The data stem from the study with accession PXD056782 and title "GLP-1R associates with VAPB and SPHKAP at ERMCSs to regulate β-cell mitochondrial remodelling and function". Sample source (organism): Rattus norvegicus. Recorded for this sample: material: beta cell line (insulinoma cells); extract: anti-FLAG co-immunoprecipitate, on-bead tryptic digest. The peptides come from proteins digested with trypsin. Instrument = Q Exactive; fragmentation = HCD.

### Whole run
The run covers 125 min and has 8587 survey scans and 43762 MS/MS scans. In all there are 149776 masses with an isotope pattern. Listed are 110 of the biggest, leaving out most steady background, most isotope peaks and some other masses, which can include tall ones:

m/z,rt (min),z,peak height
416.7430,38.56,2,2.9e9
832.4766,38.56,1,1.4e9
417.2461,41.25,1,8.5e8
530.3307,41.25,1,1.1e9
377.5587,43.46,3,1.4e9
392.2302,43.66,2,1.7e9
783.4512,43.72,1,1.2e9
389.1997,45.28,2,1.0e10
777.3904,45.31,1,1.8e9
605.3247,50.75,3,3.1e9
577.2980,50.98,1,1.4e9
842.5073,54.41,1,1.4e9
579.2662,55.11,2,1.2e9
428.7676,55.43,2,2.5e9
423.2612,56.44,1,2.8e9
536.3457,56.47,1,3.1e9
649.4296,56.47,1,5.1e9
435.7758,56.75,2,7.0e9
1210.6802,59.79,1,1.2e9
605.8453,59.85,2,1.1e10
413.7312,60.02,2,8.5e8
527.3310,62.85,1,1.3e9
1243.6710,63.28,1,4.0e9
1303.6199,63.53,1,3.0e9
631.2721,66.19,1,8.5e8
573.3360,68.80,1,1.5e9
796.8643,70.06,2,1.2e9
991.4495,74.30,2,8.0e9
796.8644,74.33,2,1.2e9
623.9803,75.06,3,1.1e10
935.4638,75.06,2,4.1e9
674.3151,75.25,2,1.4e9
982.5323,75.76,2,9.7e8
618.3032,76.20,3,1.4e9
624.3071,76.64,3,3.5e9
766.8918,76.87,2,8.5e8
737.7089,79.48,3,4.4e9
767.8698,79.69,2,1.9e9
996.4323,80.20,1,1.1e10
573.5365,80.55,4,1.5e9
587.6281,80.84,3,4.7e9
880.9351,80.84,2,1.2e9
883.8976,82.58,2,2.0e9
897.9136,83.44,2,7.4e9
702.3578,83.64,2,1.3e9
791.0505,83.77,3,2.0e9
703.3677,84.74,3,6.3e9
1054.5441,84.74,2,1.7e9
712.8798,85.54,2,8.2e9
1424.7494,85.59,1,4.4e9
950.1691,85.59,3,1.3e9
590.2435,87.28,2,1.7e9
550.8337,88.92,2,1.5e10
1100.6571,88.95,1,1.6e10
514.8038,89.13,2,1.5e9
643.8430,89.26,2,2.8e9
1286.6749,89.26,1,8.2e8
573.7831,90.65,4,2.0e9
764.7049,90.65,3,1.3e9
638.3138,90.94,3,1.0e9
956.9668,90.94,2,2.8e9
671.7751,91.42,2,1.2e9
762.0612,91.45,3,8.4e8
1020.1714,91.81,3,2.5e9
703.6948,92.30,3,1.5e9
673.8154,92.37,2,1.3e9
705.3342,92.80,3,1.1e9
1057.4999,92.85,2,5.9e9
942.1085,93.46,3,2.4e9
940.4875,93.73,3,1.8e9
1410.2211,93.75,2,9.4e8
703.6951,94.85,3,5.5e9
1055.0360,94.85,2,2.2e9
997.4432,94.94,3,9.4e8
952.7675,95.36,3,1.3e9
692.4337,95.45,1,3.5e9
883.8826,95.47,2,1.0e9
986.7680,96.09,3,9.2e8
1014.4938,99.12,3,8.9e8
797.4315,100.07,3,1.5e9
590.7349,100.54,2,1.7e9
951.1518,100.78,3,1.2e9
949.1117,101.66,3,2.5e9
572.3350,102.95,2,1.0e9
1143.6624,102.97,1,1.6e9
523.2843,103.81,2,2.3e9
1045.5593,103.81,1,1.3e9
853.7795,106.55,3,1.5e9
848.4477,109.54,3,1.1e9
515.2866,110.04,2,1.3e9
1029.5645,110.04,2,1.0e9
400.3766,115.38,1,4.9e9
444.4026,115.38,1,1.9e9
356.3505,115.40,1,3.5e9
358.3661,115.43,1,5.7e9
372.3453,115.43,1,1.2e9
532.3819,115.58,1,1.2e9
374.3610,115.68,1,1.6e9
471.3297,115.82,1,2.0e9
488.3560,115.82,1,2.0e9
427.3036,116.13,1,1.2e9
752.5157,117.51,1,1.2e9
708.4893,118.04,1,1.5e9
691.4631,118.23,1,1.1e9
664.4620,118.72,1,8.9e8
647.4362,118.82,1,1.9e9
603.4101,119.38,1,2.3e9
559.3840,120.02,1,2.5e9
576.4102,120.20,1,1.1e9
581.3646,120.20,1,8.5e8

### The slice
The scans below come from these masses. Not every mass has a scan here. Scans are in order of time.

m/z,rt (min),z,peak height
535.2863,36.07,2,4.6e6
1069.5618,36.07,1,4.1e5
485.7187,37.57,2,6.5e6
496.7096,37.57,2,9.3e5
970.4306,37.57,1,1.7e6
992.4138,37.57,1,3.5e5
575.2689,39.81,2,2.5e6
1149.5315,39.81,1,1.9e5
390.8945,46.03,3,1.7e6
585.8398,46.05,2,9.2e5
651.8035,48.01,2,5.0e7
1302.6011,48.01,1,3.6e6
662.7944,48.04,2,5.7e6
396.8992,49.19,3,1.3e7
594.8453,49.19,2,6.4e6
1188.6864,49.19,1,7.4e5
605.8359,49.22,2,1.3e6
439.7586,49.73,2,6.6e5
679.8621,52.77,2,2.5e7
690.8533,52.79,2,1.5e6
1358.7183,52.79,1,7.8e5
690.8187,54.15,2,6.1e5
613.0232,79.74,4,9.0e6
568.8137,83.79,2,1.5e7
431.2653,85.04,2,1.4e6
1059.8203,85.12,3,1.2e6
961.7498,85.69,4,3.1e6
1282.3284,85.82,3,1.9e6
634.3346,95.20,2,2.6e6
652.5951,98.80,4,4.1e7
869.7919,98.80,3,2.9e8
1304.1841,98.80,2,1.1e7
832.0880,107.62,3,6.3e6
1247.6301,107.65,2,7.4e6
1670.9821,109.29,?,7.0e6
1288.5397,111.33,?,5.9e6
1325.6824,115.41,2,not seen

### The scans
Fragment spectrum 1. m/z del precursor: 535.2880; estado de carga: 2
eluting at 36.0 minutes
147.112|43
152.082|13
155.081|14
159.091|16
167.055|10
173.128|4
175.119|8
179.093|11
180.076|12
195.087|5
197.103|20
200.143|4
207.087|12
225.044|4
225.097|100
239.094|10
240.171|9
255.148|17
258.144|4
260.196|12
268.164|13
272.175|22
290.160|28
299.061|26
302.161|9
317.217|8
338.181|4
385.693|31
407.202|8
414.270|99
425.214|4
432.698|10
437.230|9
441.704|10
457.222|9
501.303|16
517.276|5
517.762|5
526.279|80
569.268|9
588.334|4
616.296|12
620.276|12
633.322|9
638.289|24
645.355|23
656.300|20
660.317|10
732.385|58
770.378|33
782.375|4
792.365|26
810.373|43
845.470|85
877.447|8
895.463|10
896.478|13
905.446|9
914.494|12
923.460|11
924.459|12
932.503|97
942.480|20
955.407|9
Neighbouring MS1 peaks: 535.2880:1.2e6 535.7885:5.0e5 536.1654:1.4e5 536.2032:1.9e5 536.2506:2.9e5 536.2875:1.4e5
Fragment assignments: y1 at 147.112, y2 at 260.196, y3 at 317.217, y4 at 414.270, y5 at 501.303, y6 at 588.334, y7 at 645.355, y8 at 732.385, y9 at 845.470, y10 at 932.503, b2 at 225.097, b3 at 338.181, b4 at 425.214, b6 at 569.268, b7 at 656.300, b9 at 810.373, b10 at 923.460, y10-H2O at 914.494, b2-H2O at 207.087, b4-H2O at 407.202, b7-H2O at 638.289, b9-H2O at 792.365, b10-H2O at 905.446, a2 at 197.103, a9 at 782.375, a10 at 895.463, p-H2O(2+) at 526.279, int PG at 155.081, int LSG at 258.144, int PGI at 268.164, b10 iso1 at 924.459
ID: HSLSGSSPGIK
Certainty: almost certain, 99%

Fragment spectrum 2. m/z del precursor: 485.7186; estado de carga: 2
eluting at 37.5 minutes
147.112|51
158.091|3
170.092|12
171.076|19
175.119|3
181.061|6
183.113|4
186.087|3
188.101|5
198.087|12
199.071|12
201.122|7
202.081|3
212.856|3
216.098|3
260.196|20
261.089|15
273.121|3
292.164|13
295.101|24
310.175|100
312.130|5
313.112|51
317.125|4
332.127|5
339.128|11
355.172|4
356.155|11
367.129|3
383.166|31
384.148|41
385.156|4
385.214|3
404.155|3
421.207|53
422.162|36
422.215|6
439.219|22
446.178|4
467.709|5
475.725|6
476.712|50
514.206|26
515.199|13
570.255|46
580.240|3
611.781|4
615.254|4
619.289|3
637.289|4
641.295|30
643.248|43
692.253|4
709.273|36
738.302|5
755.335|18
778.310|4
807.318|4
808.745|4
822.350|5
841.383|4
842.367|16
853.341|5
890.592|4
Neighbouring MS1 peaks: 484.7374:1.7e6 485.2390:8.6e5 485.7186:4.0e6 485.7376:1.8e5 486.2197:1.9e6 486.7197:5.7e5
Fragment assignments: y1 at 147.112, y2 at 310.175, y3 at 439.219, y4 at 570.255, y5 at 641.295, y6 at 755.335, y7 at 842.367, b2 at 216.098, y2-H2O at 292.164, y3-H2O at 421.207, y6-NH3 at 738.302, b2-H2O at 198.087, b2-NH3 at 199.071, b3-H2O at 312.130, b3-NH3 at 313.112, b4-H2O at 383.166, b4-NH3 at 384.148, b5-H2O at 514.206, b6-H2O at 643.248, a2 at 188.101, p-H2O(2+) at 476.712, int NA-CO at 158.091, int NA at 186.087, int SN at 202.081, int ME at 261.089, int NAM at 317.125, int AME at 332.127, int SNAM at 404.155
ID: QSNAMEYK
Certainty: almost certain, 99%

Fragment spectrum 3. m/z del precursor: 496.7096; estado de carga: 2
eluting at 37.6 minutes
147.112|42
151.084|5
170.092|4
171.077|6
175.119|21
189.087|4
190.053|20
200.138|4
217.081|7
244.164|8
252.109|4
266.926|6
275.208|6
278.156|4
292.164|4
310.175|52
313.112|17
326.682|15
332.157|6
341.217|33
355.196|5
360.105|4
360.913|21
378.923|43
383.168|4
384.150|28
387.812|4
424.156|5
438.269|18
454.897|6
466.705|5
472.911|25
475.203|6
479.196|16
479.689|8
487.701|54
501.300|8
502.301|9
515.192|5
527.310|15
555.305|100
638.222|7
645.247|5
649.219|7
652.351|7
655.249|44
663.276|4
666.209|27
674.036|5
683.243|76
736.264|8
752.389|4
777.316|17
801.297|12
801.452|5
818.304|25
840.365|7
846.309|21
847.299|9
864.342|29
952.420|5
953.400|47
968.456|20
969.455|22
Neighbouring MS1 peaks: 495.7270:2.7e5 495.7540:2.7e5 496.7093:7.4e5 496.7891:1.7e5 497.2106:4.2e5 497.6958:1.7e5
Compared with scan 2, the neutral mass is about 21.98 Da heavier. The peaks in common include that scan's y1 and y2. Shifted by that mass: scan 2's y5 to 663.276, y6 to 777.316, y7 to 864.342.
Fragment assignments: y1 at 147.112, y2 at 310.175, y5 at 663.276, y6 at 777.316, y7 at 864.342, b6 at 683.243, b7 at 846.309, y2-H2O at 292.164, b3-NH3 at 313.112, b4-H2O at 383.168, b4-NH3 at 384.150, b5-NH3 at 515.192, b6-NH3 at 666.209, a6 at 655.249, a7 at 818.304, p-H2O(2+) at 487.701
ID: QSNAMEYK, carrying a sodium ion in place of a proton (+21.982 Da) at an undetermined site
Certainty: highly likely, 90%

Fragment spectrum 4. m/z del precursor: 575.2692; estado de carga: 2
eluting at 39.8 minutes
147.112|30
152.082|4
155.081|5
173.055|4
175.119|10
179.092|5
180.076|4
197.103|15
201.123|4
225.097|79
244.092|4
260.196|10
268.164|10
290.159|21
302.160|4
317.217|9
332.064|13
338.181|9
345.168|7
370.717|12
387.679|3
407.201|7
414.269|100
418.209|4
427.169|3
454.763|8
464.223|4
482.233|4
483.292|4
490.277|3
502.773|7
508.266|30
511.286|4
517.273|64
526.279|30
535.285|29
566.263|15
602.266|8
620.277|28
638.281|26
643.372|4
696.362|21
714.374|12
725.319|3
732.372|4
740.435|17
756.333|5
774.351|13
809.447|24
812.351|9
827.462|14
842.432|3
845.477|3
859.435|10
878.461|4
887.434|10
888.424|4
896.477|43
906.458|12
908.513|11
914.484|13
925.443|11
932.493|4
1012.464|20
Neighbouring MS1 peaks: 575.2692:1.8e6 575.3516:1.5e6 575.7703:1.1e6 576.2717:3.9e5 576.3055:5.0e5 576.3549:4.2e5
Compared with scan 1, the neutral mass is about 79.96 Da heavier. The peaks in common include scan 1's b2, b3, y1, y2, y3 and y4. Shifted by that mass: that scan's y7 to 725.319, y8 to 812.351, y9 to 925.443, y10 to 1012.464.
Fragment assignments: y1 at 147.112, y2 at 260.196, y3 at 317.217, y4 at 414.269, y7 at 725.319, y8 at 812.351, y9 at 925.443, y10 at 1012.464, b2 at 225.097, b3 at 338.181, b5 at 482.233, y5-H3PO4 at 483.292, y8-H3PO4 at 714.374, y9-H3PO4 at 827.462, y10-H3PO4 at 914.484, b4-H2O at 407.201, b5-H2O at 464.223, b7-H3PO4 at 638.281, a2 at 197.103, p-H3PO4(2+) at 526.279, p-H2O(2+) at 566.263, int PG at 155.081, int SL at 201.123, int PGI at 268.164
ID: HSLSGSS[Phospho]PGIK
Certainty: highly likely, 90%
Lower-ranked matches: HSLSGS[Phospho]SPGIK - less likely, 5%
Same sequence; the site is what is uncertain.

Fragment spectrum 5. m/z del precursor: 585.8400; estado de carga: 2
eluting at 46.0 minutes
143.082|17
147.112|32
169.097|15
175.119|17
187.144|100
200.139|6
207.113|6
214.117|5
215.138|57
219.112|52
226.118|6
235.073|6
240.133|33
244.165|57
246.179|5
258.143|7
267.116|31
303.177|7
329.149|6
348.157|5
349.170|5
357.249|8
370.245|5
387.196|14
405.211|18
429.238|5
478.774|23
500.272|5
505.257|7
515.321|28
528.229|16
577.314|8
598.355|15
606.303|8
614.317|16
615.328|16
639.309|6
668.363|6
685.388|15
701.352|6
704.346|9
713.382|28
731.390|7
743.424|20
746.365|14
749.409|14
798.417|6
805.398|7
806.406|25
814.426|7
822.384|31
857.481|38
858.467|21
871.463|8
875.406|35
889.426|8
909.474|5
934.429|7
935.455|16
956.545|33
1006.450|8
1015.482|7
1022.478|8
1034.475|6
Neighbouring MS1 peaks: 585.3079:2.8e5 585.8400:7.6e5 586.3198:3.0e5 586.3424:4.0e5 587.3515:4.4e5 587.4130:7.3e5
Fragment assignments: y1 at 147.112, y2 at 244.165, y3 at 357.249, y5 at 615.328, y6 at 743.424, y7 at 857.481, y7(2+) at 429.238, y8 at 956.545, y8(2+) at 478.774, b2 at 215.138, b6 at 685.388, b7 at 814.426, b6-NH3 at 668.363, a2 at 187.144, int KEEL at 500.272
ID: TLVNKEELPK
Certainty: almost certain, 99%

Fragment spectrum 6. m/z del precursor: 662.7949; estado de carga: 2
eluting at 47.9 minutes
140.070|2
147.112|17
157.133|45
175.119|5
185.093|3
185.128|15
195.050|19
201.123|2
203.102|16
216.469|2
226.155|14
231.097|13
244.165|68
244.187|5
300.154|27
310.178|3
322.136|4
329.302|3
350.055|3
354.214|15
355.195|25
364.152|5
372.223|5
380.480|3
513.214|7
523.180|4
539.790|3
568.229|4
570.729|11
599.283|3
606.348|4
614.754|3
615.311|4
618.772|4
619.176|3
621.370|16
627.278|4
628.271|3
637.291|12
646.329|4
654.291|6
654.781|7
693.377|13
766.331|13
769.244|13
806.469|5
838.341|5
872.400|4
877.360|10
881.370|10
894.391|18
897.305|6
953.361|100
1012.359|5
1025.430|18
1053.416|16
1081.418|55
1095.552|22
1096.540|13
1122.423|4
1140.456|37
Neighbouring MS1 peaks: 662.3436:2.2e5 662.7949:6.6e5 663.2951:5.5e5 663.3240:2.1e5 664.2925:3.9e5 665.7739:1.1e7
Fragment assignments: y1 at 147.112, y2 at 244.165, y3 at 372.223, y6 at 615.311, y7 at 766.331, y8 at 894.391, y9 at 1025.430, y9(2+) at 513.214, y10 at 1140.456, y10(2+) at 570.729, y11(2+) at 627.278, b2 at 185.128, b3 at 300.154, b8 at 838.341, b9 at 953.361, b10 at 1081.418, y2-H2O at 226.155, y3-H2O at 354.214, y3-NH3 at 355.195, y8-NH3 at 877.360, a2 at 157.133
ID: ALDMQEGADQPK and a sodium ion in place of a proton (+21.982 Da), position not fixed by the fragments
Certainty: highly likely, 90%

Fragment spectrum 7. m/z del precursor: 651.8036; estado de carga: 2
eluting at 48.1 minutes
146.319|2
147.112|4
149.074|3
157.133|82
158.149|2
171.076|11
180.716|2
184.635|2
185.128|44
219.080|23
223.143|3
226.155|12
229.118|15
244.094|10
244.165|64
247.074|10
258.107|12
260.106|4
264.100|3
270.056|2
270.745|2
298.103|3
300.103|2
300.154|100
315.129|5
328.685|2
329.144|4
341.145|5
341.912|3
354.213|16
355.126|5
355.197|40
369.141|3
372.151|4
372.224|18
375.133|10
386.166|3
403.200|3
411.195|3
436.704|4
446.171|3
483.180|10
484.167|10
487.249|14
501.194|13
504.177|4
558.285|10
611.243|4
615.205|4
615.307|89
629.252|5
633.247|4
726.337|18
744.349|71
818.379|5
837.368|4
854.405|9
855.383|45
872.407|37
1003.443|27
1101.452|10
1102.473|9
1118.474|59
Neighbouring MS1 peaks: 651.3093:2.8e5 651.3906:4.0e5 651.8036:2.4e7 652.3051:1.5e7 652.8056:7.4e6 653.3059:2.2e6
Relative to scan 6, the neutral mass is about 21.98 Da lighter. Recurring here: that scan's b2, b3, y1, y2, y3 and y6. Moved by the same mass: scan 6's y7 to 744.349, y8 to 872.407, y9 to 1003.443, y10 to 1118.474.
Fragment assignments: y1 at 147.112, y2 at 244.165, y3 at 372.224, y4 at 487.249, y5 at 558.285, y6 at 615.307, y7 at 744.349, y8 at 872.407, y8(2+) at 436.704, y9 at 1003.443, y10 at 1118.474, b2 at 185.128, b3 at 300.154, y2-H2O at 226.155, y3-H2O at 354.213, y3-NH3 at 355.197, y7-H2O at 726.337, y8-H2O at 854.405, y8-NH3 at 855.383, y10-NH3 at 1101.452, a2 at 157.133, int DM-CO at 219.080, int LD at 229.118, int DQ at 244.094, int DM at 247.074, int QE at 258.107, int MQ at 260.106, int QEG at 315.129, int DQP at 341.145, int GADQ at 372.151, int DMQ at 375.133, int QEGA at 386.166, int MQEG at 446.171, int DMQE at 504.177
ID: ALDMQEGADQPK
Certainty: almost certain, 99%

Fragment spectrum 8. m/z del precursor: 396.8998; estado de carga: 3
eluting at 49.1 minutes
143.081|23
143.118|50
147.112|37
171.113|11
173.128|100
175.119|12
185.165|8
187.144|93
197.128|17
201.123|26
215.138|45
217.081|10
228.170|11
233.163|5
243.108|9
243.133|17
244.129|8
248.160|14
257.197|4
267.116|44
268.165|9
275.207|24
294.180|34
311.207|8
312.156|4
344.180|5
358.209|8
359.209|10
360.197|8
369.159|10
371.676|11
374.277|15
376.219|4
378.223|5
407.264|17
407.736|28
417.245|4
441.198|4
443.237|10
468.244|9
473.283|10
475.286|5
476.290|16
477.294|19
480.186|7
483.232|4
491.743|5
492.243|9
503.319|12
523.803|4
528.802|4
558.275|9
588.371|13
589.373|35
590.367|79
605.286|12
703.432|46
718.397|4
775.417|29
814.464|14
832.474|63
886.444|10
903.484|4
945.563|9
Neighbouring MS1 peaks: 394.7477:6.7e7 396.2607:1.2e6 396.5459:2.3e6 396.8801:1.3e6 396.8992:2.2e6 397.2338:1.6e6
Fragment assignments: y1 at 147.112, y2 at 275.207, y3 at 374.277, y4 at 503.319, y6 at 703.432, y7 at 832.474, y8 at 945.563, y8(2+) at 473.283, y9(2+) at 523.803, b2 at 143.081, b3 at 244.129, y2-H2O at 257.197, y7-H2O at 814.464, y7-H2O(2+) at 407.736, b5-H2O at 468.244, int TLE at 344.180
ID: AATLELSEVKK
Certainty: almost certain, 99%

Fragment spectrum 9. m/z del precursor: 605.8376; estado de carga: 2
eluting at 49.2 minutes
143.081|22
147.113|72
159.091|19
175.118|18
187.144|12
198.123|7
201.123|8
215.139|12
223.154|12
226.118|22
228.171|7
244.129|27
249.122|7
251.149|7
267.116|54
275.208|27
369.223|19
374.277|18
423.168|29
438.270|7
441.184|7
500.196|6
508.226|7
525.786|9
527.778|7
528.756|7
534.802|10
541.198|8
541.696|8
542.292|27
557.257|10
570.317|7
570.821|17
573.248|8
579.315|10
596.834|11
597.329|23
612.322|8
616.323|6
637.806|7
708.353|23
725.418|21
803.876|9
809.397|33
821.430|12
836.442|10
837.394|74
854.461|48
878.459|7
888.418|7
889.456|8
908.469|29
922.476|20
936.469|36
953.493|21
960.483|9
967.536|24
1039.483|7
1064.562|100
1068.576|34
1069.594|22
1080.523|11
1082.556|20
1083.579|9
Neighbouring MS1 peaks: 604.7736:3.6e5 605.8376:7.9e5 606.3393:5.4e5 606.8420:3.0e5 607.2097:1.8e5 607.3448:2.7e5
Compared with scan 8, the neutral mass is about 21.98 Da heavier. Shared peaks include scan 8's b2, b3, y1, y2 and y3. Shifted by that mass, divided by the ion's charge: scan 8's y6 to 725.418, y7 to 854.461, y8 to 967.536, y9(2+) to 534.802.
Fragment assignments: y1 at 147.113, y2 at 275.208, y3 at 374.277, y5 at 612.322, y6 at 725.418, y7 at 854.461, y8 at 967.536, y9 at 1068.576, y9(2+) at 534.802, y10(2+) at 570.317, b2 at 143.081, b3 at 244.129, b8 at 837.394, b9 at 936.469, b10 at 1064.562, y7-H2O at 836.442, y9-H2O(2+) at 525.786, b3-H2O at 226.118, a8 at 809.397, a9 at 908.469, p-H2O(2+) at 596.834, p-NH3(2+) at 597.329, int TL-CO at 187.144, int LS at 201.123, int TL at 215.139, int VK at 228.171
ID: AATLELSEVKK, carrying a sodium ion in place of a proton (+21.982 Da) at an undetermined site
Certainty: highly likely, 90%

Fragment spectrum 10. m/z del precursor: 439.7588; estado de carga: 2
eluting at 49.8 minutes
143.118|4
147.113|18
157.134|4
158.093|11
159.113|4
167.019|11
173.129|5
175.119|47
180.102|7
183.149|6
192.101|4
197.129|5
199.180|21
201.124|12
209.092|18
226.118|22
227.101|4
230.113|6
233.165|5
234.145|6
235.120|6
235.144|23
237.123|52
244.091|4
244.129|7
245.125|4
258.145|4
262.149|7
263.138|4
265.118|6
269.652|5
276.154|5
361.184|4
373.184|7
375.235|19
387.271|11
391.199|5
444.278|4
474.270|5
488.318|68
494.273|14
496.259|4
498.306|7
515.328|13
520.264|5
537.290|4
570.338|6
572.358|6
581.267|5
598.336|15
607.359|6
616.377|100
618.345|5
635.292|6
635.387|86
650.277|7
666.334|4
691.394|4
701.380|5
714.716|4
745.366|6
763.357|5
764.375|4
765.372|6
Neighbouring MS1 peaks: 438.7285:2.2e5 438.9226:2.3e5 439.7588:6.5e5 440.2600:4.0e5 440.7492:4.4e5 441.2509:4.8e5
Fragment assignments: y1 at 175.119, y2 at 262.149, y3 at 375.235, y4 at 488.318, y5 at 635.387, b2 at 244.129, b3 at 391.199, y1-NH3 at 158.093, y2-NH3 at 245.125, b2-H2O at 226.118, b2-NH3 at 227.101, b3-H2O at 373.184
ID: DKFIISR
Certainty: highly likely, 95%

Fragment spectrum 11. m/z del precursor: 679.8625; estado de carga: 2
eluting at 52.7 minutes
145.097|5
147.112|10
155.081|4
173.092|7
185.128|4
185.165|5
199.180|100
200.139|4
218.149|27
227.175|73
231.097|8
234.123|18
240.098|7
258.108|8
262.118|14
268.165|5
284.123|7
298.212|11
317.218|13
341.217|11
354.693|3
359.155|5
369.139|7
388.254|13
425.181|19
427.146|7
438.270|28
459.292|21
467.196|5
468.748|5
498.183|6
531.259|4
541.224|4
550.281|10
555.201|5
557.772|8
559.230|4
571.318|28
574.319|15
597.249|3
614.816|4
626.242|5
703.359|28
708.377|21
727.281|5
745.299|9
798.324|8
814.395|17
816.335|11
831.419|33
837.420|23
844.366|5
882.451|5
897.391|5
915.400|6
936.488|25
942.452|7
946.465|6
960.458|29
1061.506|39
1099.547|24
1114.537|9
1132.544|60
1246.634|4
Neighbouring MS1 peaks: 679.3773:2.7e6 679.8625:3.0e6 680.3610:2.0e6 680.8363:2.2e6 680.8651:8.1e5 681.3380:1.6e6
Fragment assignments: y1 at 147.112, y2 at 218.149, y3 at 317.218, y4 at 388.254, y5 at 459.292, y6 at 574.319, y7 at 703.359, y8 at 831.419, y9 at 960.458, y10 at 1061.506, y10(2+) at 531.259, y11 at 1132.544, b2 at 227.175, b3 at 298.212, y2-H2O at 200.139, y8-NH3 at 814.395, y9-H2O at 942.452, y11-H2O at 1114.537, y11-H2O(2+) at 557.772, a2 at 199.180, int AT-CO at 145.097, int AT-H2O at 155.081, int AT at 173.092, int LA at 185.128, int TE at 231.097, int EQ-H2O at 240.098, int EQ at 258.108, int TEQ at 359.155
ID: LLATEQEDAAVAK
Certainty: almost certain, 99%

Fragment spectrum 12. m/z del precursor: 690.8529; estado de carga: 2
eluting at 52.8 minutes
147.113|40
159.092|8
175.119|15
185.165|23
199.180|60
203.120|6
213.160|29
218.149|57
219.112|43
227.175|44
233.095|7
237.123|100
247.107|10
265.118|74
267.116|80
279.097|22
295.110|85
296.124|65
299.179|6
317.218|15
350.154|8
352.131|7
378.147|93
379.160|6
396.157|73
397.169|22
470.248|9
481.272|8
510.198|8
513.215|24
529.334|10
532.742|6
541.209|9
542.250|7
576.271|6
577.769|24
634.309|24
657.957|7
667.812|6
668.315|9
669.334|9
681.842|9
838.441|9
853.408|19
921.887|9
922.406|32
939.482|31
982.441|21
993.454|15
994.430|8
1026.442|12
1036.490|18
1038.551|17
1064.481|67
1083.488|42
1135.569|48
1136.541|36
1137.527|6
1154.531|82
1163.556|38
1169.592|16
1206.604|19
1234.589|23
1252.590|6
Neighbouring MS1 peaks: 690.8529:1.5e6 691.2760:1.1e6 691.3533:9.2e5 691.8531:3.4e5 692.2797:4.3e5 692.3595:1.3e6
Compared with scan 11, this peptide measures about 21.98 Da heavier. Recurring here: scan 11's b2, y1, y2 and y3. Moved by the same mass, divided by the ion's charge: that scan's y8 to 853.408, y9 to 982.441, y10 to 1083.488, y10(2+) to 542.250, y11 to 1154.531.
Fragment assignments: y1 at 147.113, y2 at 218.149, y3 at 317.218, y8 at 853.408, y9 at 982.441, y10 at 1083.488, y10(2+) at 542.250, y11 at 1154.531, y11(2+) at 577.769, y12(2+) at 634.309, b2 at 227.175, b8 at 922.406, b9 at 993.454, b10 at 1064.481, b11 at 1163.556, b12 at 1234.589, a2 at 199.180, a10 at 1036.490, p-H2O(2+) at 681.842
ID: LLATEQEDAAVAK plus a sodium ion in place of a proton (+21.982 Da), site not determined
Certainty: highly likely, 90%

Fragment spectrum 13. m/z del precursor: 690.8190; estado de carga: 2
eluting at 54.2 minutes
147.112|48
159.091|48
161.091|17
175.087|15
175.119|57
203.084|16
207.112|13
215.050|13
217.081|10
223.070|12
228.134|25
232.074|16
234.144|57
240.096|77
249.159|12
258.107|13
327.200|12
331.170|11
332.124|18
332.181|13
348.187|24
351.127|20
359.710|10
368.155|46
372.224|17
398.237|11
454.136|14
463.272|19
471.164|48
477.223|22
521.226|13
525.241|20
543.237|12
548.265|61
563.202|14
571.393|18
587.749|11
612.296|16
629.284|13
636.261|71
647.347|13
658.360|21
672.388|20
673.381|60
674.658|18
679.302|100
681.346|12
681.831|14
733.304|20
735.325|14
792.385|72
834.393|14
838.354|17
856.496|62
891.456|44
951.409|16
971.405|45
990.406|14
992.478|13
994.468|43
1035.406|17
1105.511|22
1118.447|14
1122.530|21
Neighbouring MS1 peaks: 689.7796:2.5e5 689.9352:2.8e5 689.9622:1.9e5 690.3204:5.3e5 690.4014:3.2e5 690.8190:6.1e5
Fragment assignments: y1 at 147.112, y2 at 234.144, y3 at 348.187, y4 at 477.223, y5 at 548.265, y6 at 679.302, y7 at 792.385, y8 at 891.456, y9 at 994.468, y10 at 1122.530, b2 at 258.107, y10-NH3 at 1105.511, b2-H2O at 240.096, b3-H2O at 368.155, b4-H2O at 471.164, int CV at 203.084, int QC at 232.074, int MAE at 332.124
ID: EQQCVIMAENSK selected as M+1
Certainty: almost certain, 99%

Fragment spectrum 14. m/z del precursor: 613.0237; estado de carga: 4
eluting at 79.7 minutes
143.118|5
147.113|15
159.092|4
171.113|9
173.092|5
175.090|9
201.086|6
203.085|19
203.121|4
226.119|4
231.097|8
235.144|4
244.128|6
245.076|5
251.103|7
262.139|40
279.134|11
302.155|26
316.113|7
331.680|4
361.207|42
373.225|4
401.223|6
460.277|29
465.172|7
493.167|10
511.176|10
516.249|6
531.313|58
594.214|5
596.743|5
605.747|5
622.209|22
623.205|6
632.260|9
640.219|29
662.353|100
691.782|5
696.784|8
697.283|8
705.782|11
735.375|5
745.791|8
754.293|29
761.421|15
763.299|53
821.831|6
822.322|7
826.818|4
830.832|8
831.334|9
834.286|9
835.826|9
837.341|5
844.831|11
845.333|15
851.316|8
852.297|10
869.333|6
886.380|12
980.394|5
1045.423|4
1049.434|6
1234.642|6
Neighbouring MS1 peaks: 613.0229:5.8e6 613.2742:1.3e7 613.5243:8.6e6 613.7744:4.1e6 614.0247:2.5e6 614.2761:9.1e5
Fragment assignments: y1 at 147.113, y2 at 262.139, y3 at 361.207, y4 at 460.277, y5 at 531.313, y6 at 662.353, y6(2+) at 331.680, y7 at 761.421, b4 at 511.176, b5 at 640.219, b7 at 852.297, b8 at 980.394, b10(2+) at 605.747, b12(2+) at 705.782, b13(2+) at 763.299, b14(2+) at 844.831, y2-H2O at 244.128, b4-H2O at 493.167, b5-H2O at 622.209, b7-H2O at 834.286, b10-H2O(2+) at 596.743, b11-H2O(2+) at 632.260, b12-H2O(2+) at 696.784, b13-H2O(2+) at 754.293, b14-H2O(2+) at 835.826, a2 at 231.097, int AV-CO at 143.118, int AV at 171.113, int EA-CO at 173.092, int MA-CO at 175.090, int EA at 201.086, int MA at 203.085, int ED at 245.076, int VMA at 302.155, int AED at 316.113, int VMAV at 401.223, b12-H2O(2+) iso1 at 697.283, b14(2+) iso1 at 845.333
ID: EEDHEPDKTEAEDYVMAVVDK
Certainty: almost certain, 99%

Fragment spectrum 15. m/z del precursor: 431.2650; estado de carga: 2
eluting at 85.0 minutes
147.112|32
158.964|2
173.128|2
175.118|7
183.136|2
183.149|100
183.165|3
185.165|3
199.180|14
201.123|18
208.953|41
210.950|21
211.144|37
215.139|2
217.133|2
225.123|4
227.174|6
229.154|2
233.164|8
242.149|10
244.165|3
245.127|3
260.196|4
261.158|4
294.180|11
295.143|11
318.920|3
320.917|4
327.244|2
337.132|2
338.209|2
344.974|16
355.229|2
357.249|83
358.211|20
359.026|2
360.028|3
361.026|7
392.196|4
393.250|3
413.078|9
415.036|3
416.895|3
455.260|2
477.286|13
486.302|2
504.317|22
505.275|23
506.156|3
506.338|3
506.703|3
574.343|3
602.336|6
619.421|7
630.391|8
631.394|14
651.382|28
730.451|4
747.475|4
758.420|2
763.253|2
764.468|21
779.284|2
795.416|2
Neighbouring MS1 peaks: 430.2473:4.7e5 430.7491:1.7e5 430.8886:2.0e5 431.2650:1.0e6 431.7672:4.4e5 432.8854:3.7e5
Fragment assignments: y1 at 147.112, y2 at 260.196, y3 at 357.249, y4 at 504.317, y5 at 651.382, y6 at 764.468, b2 at 211.144, b3 at 358.211, b4 at 505.275, b5 at 602.336, a2 at 183.149, a4 at 477.286, int FP-CO at 217.133, int IF-CO at 233.164, int FP at 245.127, int IF at 261.158, int FF at 295.143, int FFP at 392.196
ID: PIFFPIK
Certainty: almost certain, 99%

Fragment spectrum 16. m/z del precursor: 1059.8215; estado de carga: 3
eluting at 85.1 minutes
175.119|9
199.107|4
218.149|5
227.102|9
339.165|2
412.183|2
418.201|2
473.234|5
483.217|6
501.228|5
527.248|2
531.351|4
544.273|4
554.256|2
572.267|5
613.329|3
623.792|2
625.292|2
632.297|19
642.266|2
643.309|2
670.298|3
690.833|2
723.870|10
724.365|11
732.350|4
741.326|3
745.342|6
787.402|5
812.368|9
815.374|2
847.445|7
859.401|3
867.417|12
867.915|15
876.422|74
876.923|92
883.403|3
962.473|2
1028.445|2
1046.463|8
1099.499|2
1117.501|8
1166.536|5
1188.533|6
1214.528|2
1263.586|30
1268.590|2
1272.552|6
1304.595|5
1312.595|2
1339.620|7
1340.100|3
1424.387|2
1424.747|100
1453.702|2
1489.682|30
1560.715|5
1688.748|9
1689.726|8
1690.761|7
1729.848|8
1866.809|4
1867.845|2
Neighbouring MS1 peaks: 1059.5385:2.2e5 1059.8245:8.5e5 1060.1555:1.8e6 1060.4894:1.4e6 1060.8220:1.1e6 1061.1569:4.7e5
Fragment assignments: y2 at 218.149, y5 at 531.351, y8 at 847.445, y9 at 962.473, y11 at 1166.536, y12 at 1263.586, y12(2+) at 632.297, y14 at 1489.682, y14(2+) at 745.342, y15 at 1560.715, b6 at 501.228, b7 at 572.267, b8 at 643.309, b15 at 1312.595, b19 at 1688.748, y9-NH3(2+) at 473.234, y16-NH3 at 1690.761, b6-H2O at 483.217, b7-H2O at 554.256, b8-H2O at 625.292, a7 at 544.273
ID: ASDGGLAAGSSAMHVASFAPEPCTDNSDSLIAK
Certainty: highly likely, 90%

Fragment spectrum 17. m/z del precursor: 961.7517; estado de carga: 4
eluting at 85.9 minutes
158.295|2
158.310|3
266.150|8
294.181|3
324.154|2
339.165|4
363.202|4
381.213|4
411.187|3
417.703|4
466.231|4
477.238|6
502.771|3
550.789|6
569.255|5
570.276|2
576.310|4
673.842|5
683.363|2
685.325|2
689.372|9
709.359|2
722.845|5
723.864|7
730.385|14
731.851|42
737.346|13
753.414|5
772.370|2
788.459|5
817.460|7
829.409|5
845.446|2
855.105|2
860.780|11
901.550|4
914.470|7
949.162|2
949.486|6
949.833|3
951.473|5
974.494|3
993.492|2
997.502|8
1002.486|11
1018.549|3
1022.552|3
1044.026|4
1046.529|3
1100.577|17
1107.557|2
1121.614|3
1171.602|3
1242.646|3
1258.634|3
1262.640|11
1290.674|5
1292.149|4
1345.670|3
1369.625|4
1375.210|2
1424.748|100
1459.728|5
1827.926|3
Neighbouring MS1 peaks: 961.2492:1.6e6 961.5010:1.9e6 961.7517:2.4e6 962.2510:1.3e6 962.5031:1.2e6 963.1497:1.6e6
Fragment assignments: y6 at 689.372, y7 at 817.460, y10 at 1100.577, y10(2+) at 550.789, y11 at 1171.602, y12 at 1258.634, y13 at 1345.670, y14 at 1459.728, y18 at 1827.926, y18(2+) at 914.470, y20(2+) at 993.492, y21(2+) at 1044.026, y26(2+) at 1290.674, y26(3+) at 860.780, y29(3+) at 949.162, b8 at 829.409, b10 at 997.502, b13 at 1262.640, int PAP at 266.150, int PPV at 294.181, int PPE at 324.154, int PAPP at 363.202, int PPVS at 381.213, int PPES at 411.187, int PPESSA at 569.255
ID: LFPPESSAPAPPAPPVSITSAPTAVNSSAPADKPLSNMK selected as M+2
Certainty: highly likely, 90%

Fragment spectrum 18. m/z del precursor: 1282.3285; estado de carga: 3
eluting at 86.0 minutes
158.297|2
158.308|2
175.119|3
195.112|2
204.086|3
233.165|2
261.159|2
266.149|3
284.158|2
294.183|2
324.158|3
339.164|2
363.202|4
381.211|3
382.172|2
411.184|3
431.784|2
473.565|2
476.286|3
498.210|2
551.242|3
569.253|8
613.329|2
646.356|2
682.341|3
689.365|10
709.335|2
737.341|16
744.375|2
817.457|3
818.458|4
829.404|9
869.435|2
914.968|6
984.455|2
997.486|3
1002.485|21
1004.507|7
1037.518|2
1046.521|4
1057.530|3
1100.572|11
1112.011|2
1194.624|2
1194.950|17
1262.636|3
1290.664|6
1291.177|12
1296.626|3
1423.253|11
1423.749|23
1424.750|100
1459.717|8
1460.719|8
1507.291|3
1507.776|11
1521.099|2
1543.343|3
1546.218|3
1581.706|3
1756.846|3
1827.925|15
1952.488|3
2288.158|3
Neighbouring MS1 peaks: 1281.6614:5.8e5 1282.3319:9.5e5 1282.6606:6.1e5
Fragment assignments: y6 at 689.365, y7 at 817.457, y10 at 1100.572, y14 at 1459.717, y18 at 1827.925, y26(2+) at 1290.664, y31(2+) at 1507.291, b2 at 261.159, b8 at 829.404, b10 at 997.486, b13 at 1262.636, a2 at 233.165, int PAP at 266.149, int PVS at 284.158, int PAPP at 363.202, int PPVS at 381.211, int PPES at 411.184, int PPESSA at 569.253, y7 iso1 at 818.458, y26(2+) iso1 at 1291.177, y14 iso1 at 1460.719
ID: LFPPESSAPAPPAPPVSITSAPTAVNSSAPADKPLSNMK selected as M+3
Certainty: about even, 55%
Lower-ranked matches: another sequence or form - about even, 45%

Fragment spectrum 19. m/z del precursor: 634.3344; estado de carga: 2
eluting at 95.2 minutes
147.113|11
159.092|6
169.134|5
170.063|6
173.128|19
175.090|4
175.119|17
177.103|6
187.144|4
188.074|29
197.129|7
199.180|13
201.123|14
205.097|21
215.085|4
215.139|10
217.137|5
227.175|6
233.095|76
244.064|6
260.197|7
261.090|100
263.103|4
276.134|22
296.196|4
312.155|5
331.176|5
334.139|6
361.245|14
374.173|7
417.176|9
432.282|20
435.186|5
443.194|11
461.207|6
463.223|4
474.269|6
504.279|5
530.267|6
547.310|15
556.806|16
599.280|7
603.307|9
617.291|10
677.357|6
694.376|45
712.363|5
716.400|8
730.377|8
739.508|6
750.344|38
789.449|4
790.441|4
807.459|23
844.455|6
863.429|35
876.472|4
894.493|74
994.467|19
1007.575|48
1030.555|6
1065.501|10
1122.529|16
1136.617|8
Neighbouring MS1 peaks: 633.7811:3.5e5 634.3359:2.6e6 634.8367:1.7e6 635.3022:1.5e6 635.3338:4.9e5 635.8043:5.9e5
Fragment assignments: y1 at 147.113, y2 at 260.197, y3 at 361.245, y4 at 432.282, y5 at 547.310, y6 at 694.376, y7 at 807.459, y8 at 894.493, y9 at 1007.575, y10 at 1136.617, b2 at 261.090, b3 at 374.173, b4 at 461.207, y7-H2O at 789.449, y7-NH3 at 790.441, b4-H2O at 443.194, a2 at 233.095, int IS-CO at 173.128, int TL-CO at 187.144, int TL-H2O at 197.129, int IS at 201.123, int TL at 215.139, int FD at 263.103, int FDA at 334.139, int FDAT at 435.186
ID: MEISIFDATLK
Certainty: almost certain, 99%

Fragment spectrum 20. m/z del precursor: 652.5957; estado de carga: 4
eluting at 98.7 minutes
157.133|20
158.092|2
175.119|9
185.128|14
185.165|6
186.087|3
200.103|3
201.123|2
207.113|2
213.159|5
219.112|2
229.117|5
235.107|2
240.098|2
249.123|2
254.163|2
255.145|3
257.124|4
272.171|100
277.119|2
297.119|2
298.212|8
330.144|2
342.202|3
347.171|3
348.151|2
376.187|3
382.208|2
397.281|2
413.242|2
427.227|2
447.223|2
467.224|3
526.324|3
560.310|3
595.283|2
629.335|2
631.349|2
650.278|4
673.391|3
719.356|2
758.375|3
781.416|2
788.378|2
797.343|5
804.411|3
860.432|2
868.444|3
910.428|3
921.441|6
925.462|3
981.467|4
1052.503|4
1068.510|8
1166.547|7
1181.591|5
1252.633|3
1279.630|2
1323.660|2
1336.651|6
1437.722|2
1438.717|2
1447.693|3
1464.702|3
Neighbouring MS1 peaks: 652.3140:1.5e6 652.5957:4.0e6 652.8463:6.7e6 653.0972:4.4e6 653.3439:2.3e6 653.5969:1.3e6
Fragment assignments: y1 at 175.119, y2 at 272.171, y5 at 629.335, y6 at 758.375, y7 at 921.441, y8 at 1068.510, y9 at 1181.591, y10 at 1252.633, y11 at 1323.660, y12 at 1437.722, y12(2+) at 719.356, y14(2+) at 804.411, y15(2+) at 868.444, b2 at 185.128, b3 at 298.212, b4 at 397.281, b5 at 526.324, b6 at 673.391, y1-NH3 at 158.092, y2-H2O at 254.163, y2-NH3 at 255.145, a2 at 157.133, int IV-CO at 185.165, int QG at 186.087, int AQ at 200.103, int VE-CO at 201.123, int IV at 213.159, int FA at 219.112, int VE at 229.117, int EF-CO at 249.123, int QQ at 257.124, int EF at 277.119, int IVE at 342.202, int FAQ at 347.171, int VEF at 376.187, int QQGL at 427.227, int VEFA at 447.223, y12 iso1 at 1438.717
ID: AIIVEFAQQGLNAALFYENKDPR
Certainty: almost certain, 99%

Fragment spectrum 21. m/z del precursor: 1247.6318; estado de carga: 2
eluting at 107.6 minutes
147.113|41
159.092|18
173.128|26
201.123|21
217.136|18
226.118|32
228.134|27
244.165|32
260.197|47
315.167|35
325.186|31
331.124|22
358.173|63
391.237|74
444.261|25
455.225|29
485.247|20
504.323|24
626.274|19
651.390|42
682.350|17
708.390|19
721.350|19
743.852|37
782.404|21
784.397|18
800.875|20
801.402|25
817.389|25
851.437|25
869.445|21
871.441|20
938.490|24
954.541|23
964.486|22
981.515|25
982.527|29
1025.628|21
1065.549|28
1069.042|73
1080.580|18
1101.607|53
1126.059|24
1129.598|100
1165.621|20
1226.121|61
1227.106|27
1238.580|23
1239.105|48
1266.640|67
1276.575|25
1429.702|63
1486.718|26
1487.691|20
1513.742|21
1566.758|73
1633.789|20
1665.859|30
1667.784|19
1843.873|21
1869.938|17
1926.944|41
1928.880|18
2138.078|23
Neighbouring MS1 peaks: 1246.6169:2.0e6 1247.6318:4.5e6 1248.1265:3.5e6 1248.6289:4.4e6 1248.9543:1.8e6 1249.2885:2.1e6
Fragment assignments: y1 at 147.113, y2 at 260.197, y3 at 391.237, y4 at 504.323, y5 at 651.390, y8 at 981.515, y9 at 1080.580, y11 at 1266.640, y12 at 1429.702, y13 at 1566.758, y16 at 1869.938, y17 at 1926.944, y19(2+) at 1069.042, y20(2+) at 1126.059, b3 at 358.173, b4 at 455.225, b7 at 682.350, b10 at 1065.549, b14 at 1513.742, b17 at 1843.873, y8-NH3 at 964.486, b2-H2O at 226.118, p-NH3(2+) at 1239.105, int VT-CO at 173.128, int VT at 201.123, int IN at 228.134, int VTN at 315.167, int INP at 325.186, int TND at 331.124, y8 iso1 at 982.527
ID: [Carbamyl]-SINPLGGFVHYGEVTNDFIMLK
Certainty: highly likely, 85%
Lower-ranked matches: another sequence or form - less likely, 15%

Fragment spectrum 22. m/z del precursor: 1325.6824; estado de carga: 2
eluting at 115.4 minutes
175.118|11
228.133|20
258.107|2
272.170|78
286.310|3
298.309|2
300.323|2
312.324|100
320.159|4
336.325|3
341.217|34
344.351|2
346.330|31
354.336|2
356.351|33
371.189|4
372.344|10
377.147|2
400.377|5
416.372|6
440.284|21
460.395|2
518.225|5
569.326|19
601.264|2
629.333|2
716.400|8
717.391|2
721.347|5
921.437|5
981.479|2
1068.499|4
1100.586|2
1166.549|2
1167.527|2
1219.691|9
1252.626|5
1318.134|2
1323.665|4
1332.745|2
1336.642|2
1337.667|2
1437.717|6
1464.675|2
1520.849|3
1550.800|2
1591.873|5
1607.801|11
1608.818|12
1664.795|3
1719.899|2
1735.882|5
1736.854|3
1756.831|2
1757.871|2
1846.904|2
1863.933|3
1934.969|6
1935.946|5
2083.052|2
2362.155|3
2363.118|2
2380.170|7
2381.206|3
Against scan 20, this peptide measures about 43.00 Da heavier. The peaks in common include that scan's y1, y2, y5, y7, y8, y10, y11 and y12. Shifted by that mass: scan 20's b3 to 341.217, b4 to 440.284, b5 to 569.326, b6 to 716.400.
Fragment assignments: y1 at 175.118, y2 at 272.170, y5 at 629.333, y7 at 921.437, y8 at 1068.499, y10 at 1252.626, y11 at 1323.665, y12 at 1437.717, y13 at 1550.800, y14 at 1607.801, y15 at 1735.882, y16 at 1863.933, y17 at 1934.969, b2 at 228.133, b3 at 341.217, b4 at 440.284, b5 at 569.326, b6 at 716.400, y16-NH3 at 1846.904, b21-NH3 at 2362.155, y14 iso1 at 1608.818
ID: [Carbamyl]-AIIVEFAQQGLNAALFYENKDPR
Certainty: highly likely, 90%

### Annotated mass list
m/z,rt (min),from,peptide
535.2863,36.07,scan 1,HSLSGSSPGIK
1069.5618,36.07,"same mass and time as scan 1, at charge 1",HSLSGSSPGIK
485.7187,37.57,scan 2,QSNAMEYK
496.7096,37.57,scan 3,QSNAMEYK + a sodium ion in place of a proton (+21.982 Da) (site open)
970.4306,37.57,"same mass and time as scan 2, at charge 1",QSNAMEYK
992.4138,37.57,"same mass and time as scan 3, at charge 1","QSNAMEYK, carrying a sodium ion in place of a proton (+21.982 Da) at an undetermined site"
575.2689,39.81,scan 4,HSLSGSS[Phospho]PGIK (site uncertain)
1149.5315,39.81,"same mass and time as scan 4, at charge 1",HSLSGSS[Phospho]PGIK (site uncertain)
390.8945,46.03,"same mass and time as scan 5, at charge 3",TLVNKEELPK
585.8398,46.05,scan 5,TLVNKEELPK
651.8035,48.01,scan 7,ALDMQEGADQPK
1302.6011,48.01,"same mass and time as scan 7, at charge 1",ALDMQEGADQPK
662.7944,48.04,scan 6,ALDMQEGADQPK with a sodium ion in place of a proton (+21.982 Da) (unlocalised)
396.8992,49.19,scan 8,AATLELSEVKK
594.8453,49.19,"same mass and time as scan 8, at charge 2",AATLELSEVKK
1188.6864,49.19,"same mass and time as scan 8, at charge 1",AATLELSEVKK
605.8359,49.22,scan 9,"AATLELSEVKK, carrying a sodium ion in place of a proton (+21.982 Da) at an undetermined site"
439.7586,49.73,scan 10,DKFIISR
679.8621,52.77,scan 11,LLATEQEDAAVAK
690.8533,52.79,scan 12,"LLATEQEDAAVAK, carrying a sodium ion in place of a proton (+21.982 Da) at an undetermined site"
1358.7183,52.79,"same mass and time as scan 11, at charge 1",LLATEQEDAAVAK
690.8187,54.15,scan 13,EQQCVIMAENSK selected as M+1
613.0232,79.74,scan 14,EEDHEPDKTEAEDYVMAVVDK
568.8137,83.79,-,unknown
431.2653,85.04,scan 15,PIFFPIK
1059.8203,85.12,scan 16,ASDGGLAAGSSAMHVASFAPEPCTDNSDSLIAK
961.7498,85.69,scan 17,LFPPESSAPAPPAPPVSITSAPTAVNSSAPADKPLSNMK selected as M+2
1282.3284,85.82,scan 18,LFPPESSAPAPPAPPVSITSAPTAVNSSAPADKPLSNMK selected as M+3 (uncertain)
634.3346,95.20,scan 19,MEISIFDATLK
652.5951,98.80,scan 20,AIIVEFAQQGLNAALFYENKDPR
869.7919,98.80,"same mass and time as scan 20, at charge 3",AIIVEFAQQGLNAALFYENKDPR
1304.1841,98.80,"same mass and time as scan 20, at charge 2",AIIVEFAQQGLNAALFYENKDPR
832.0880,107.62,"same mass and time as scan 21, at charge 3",[Carbamyl]-SINPLGGFVHYGEVTNDFIMLK
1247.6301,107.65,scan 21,[Carbamyl]-SINPLGGFVHYGEVTNDFIMLK
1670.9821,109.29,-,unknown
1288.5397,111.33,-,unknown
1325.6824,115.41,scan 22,[Carbamyl]-AIIVEFAQQGLNAALFYENKDPR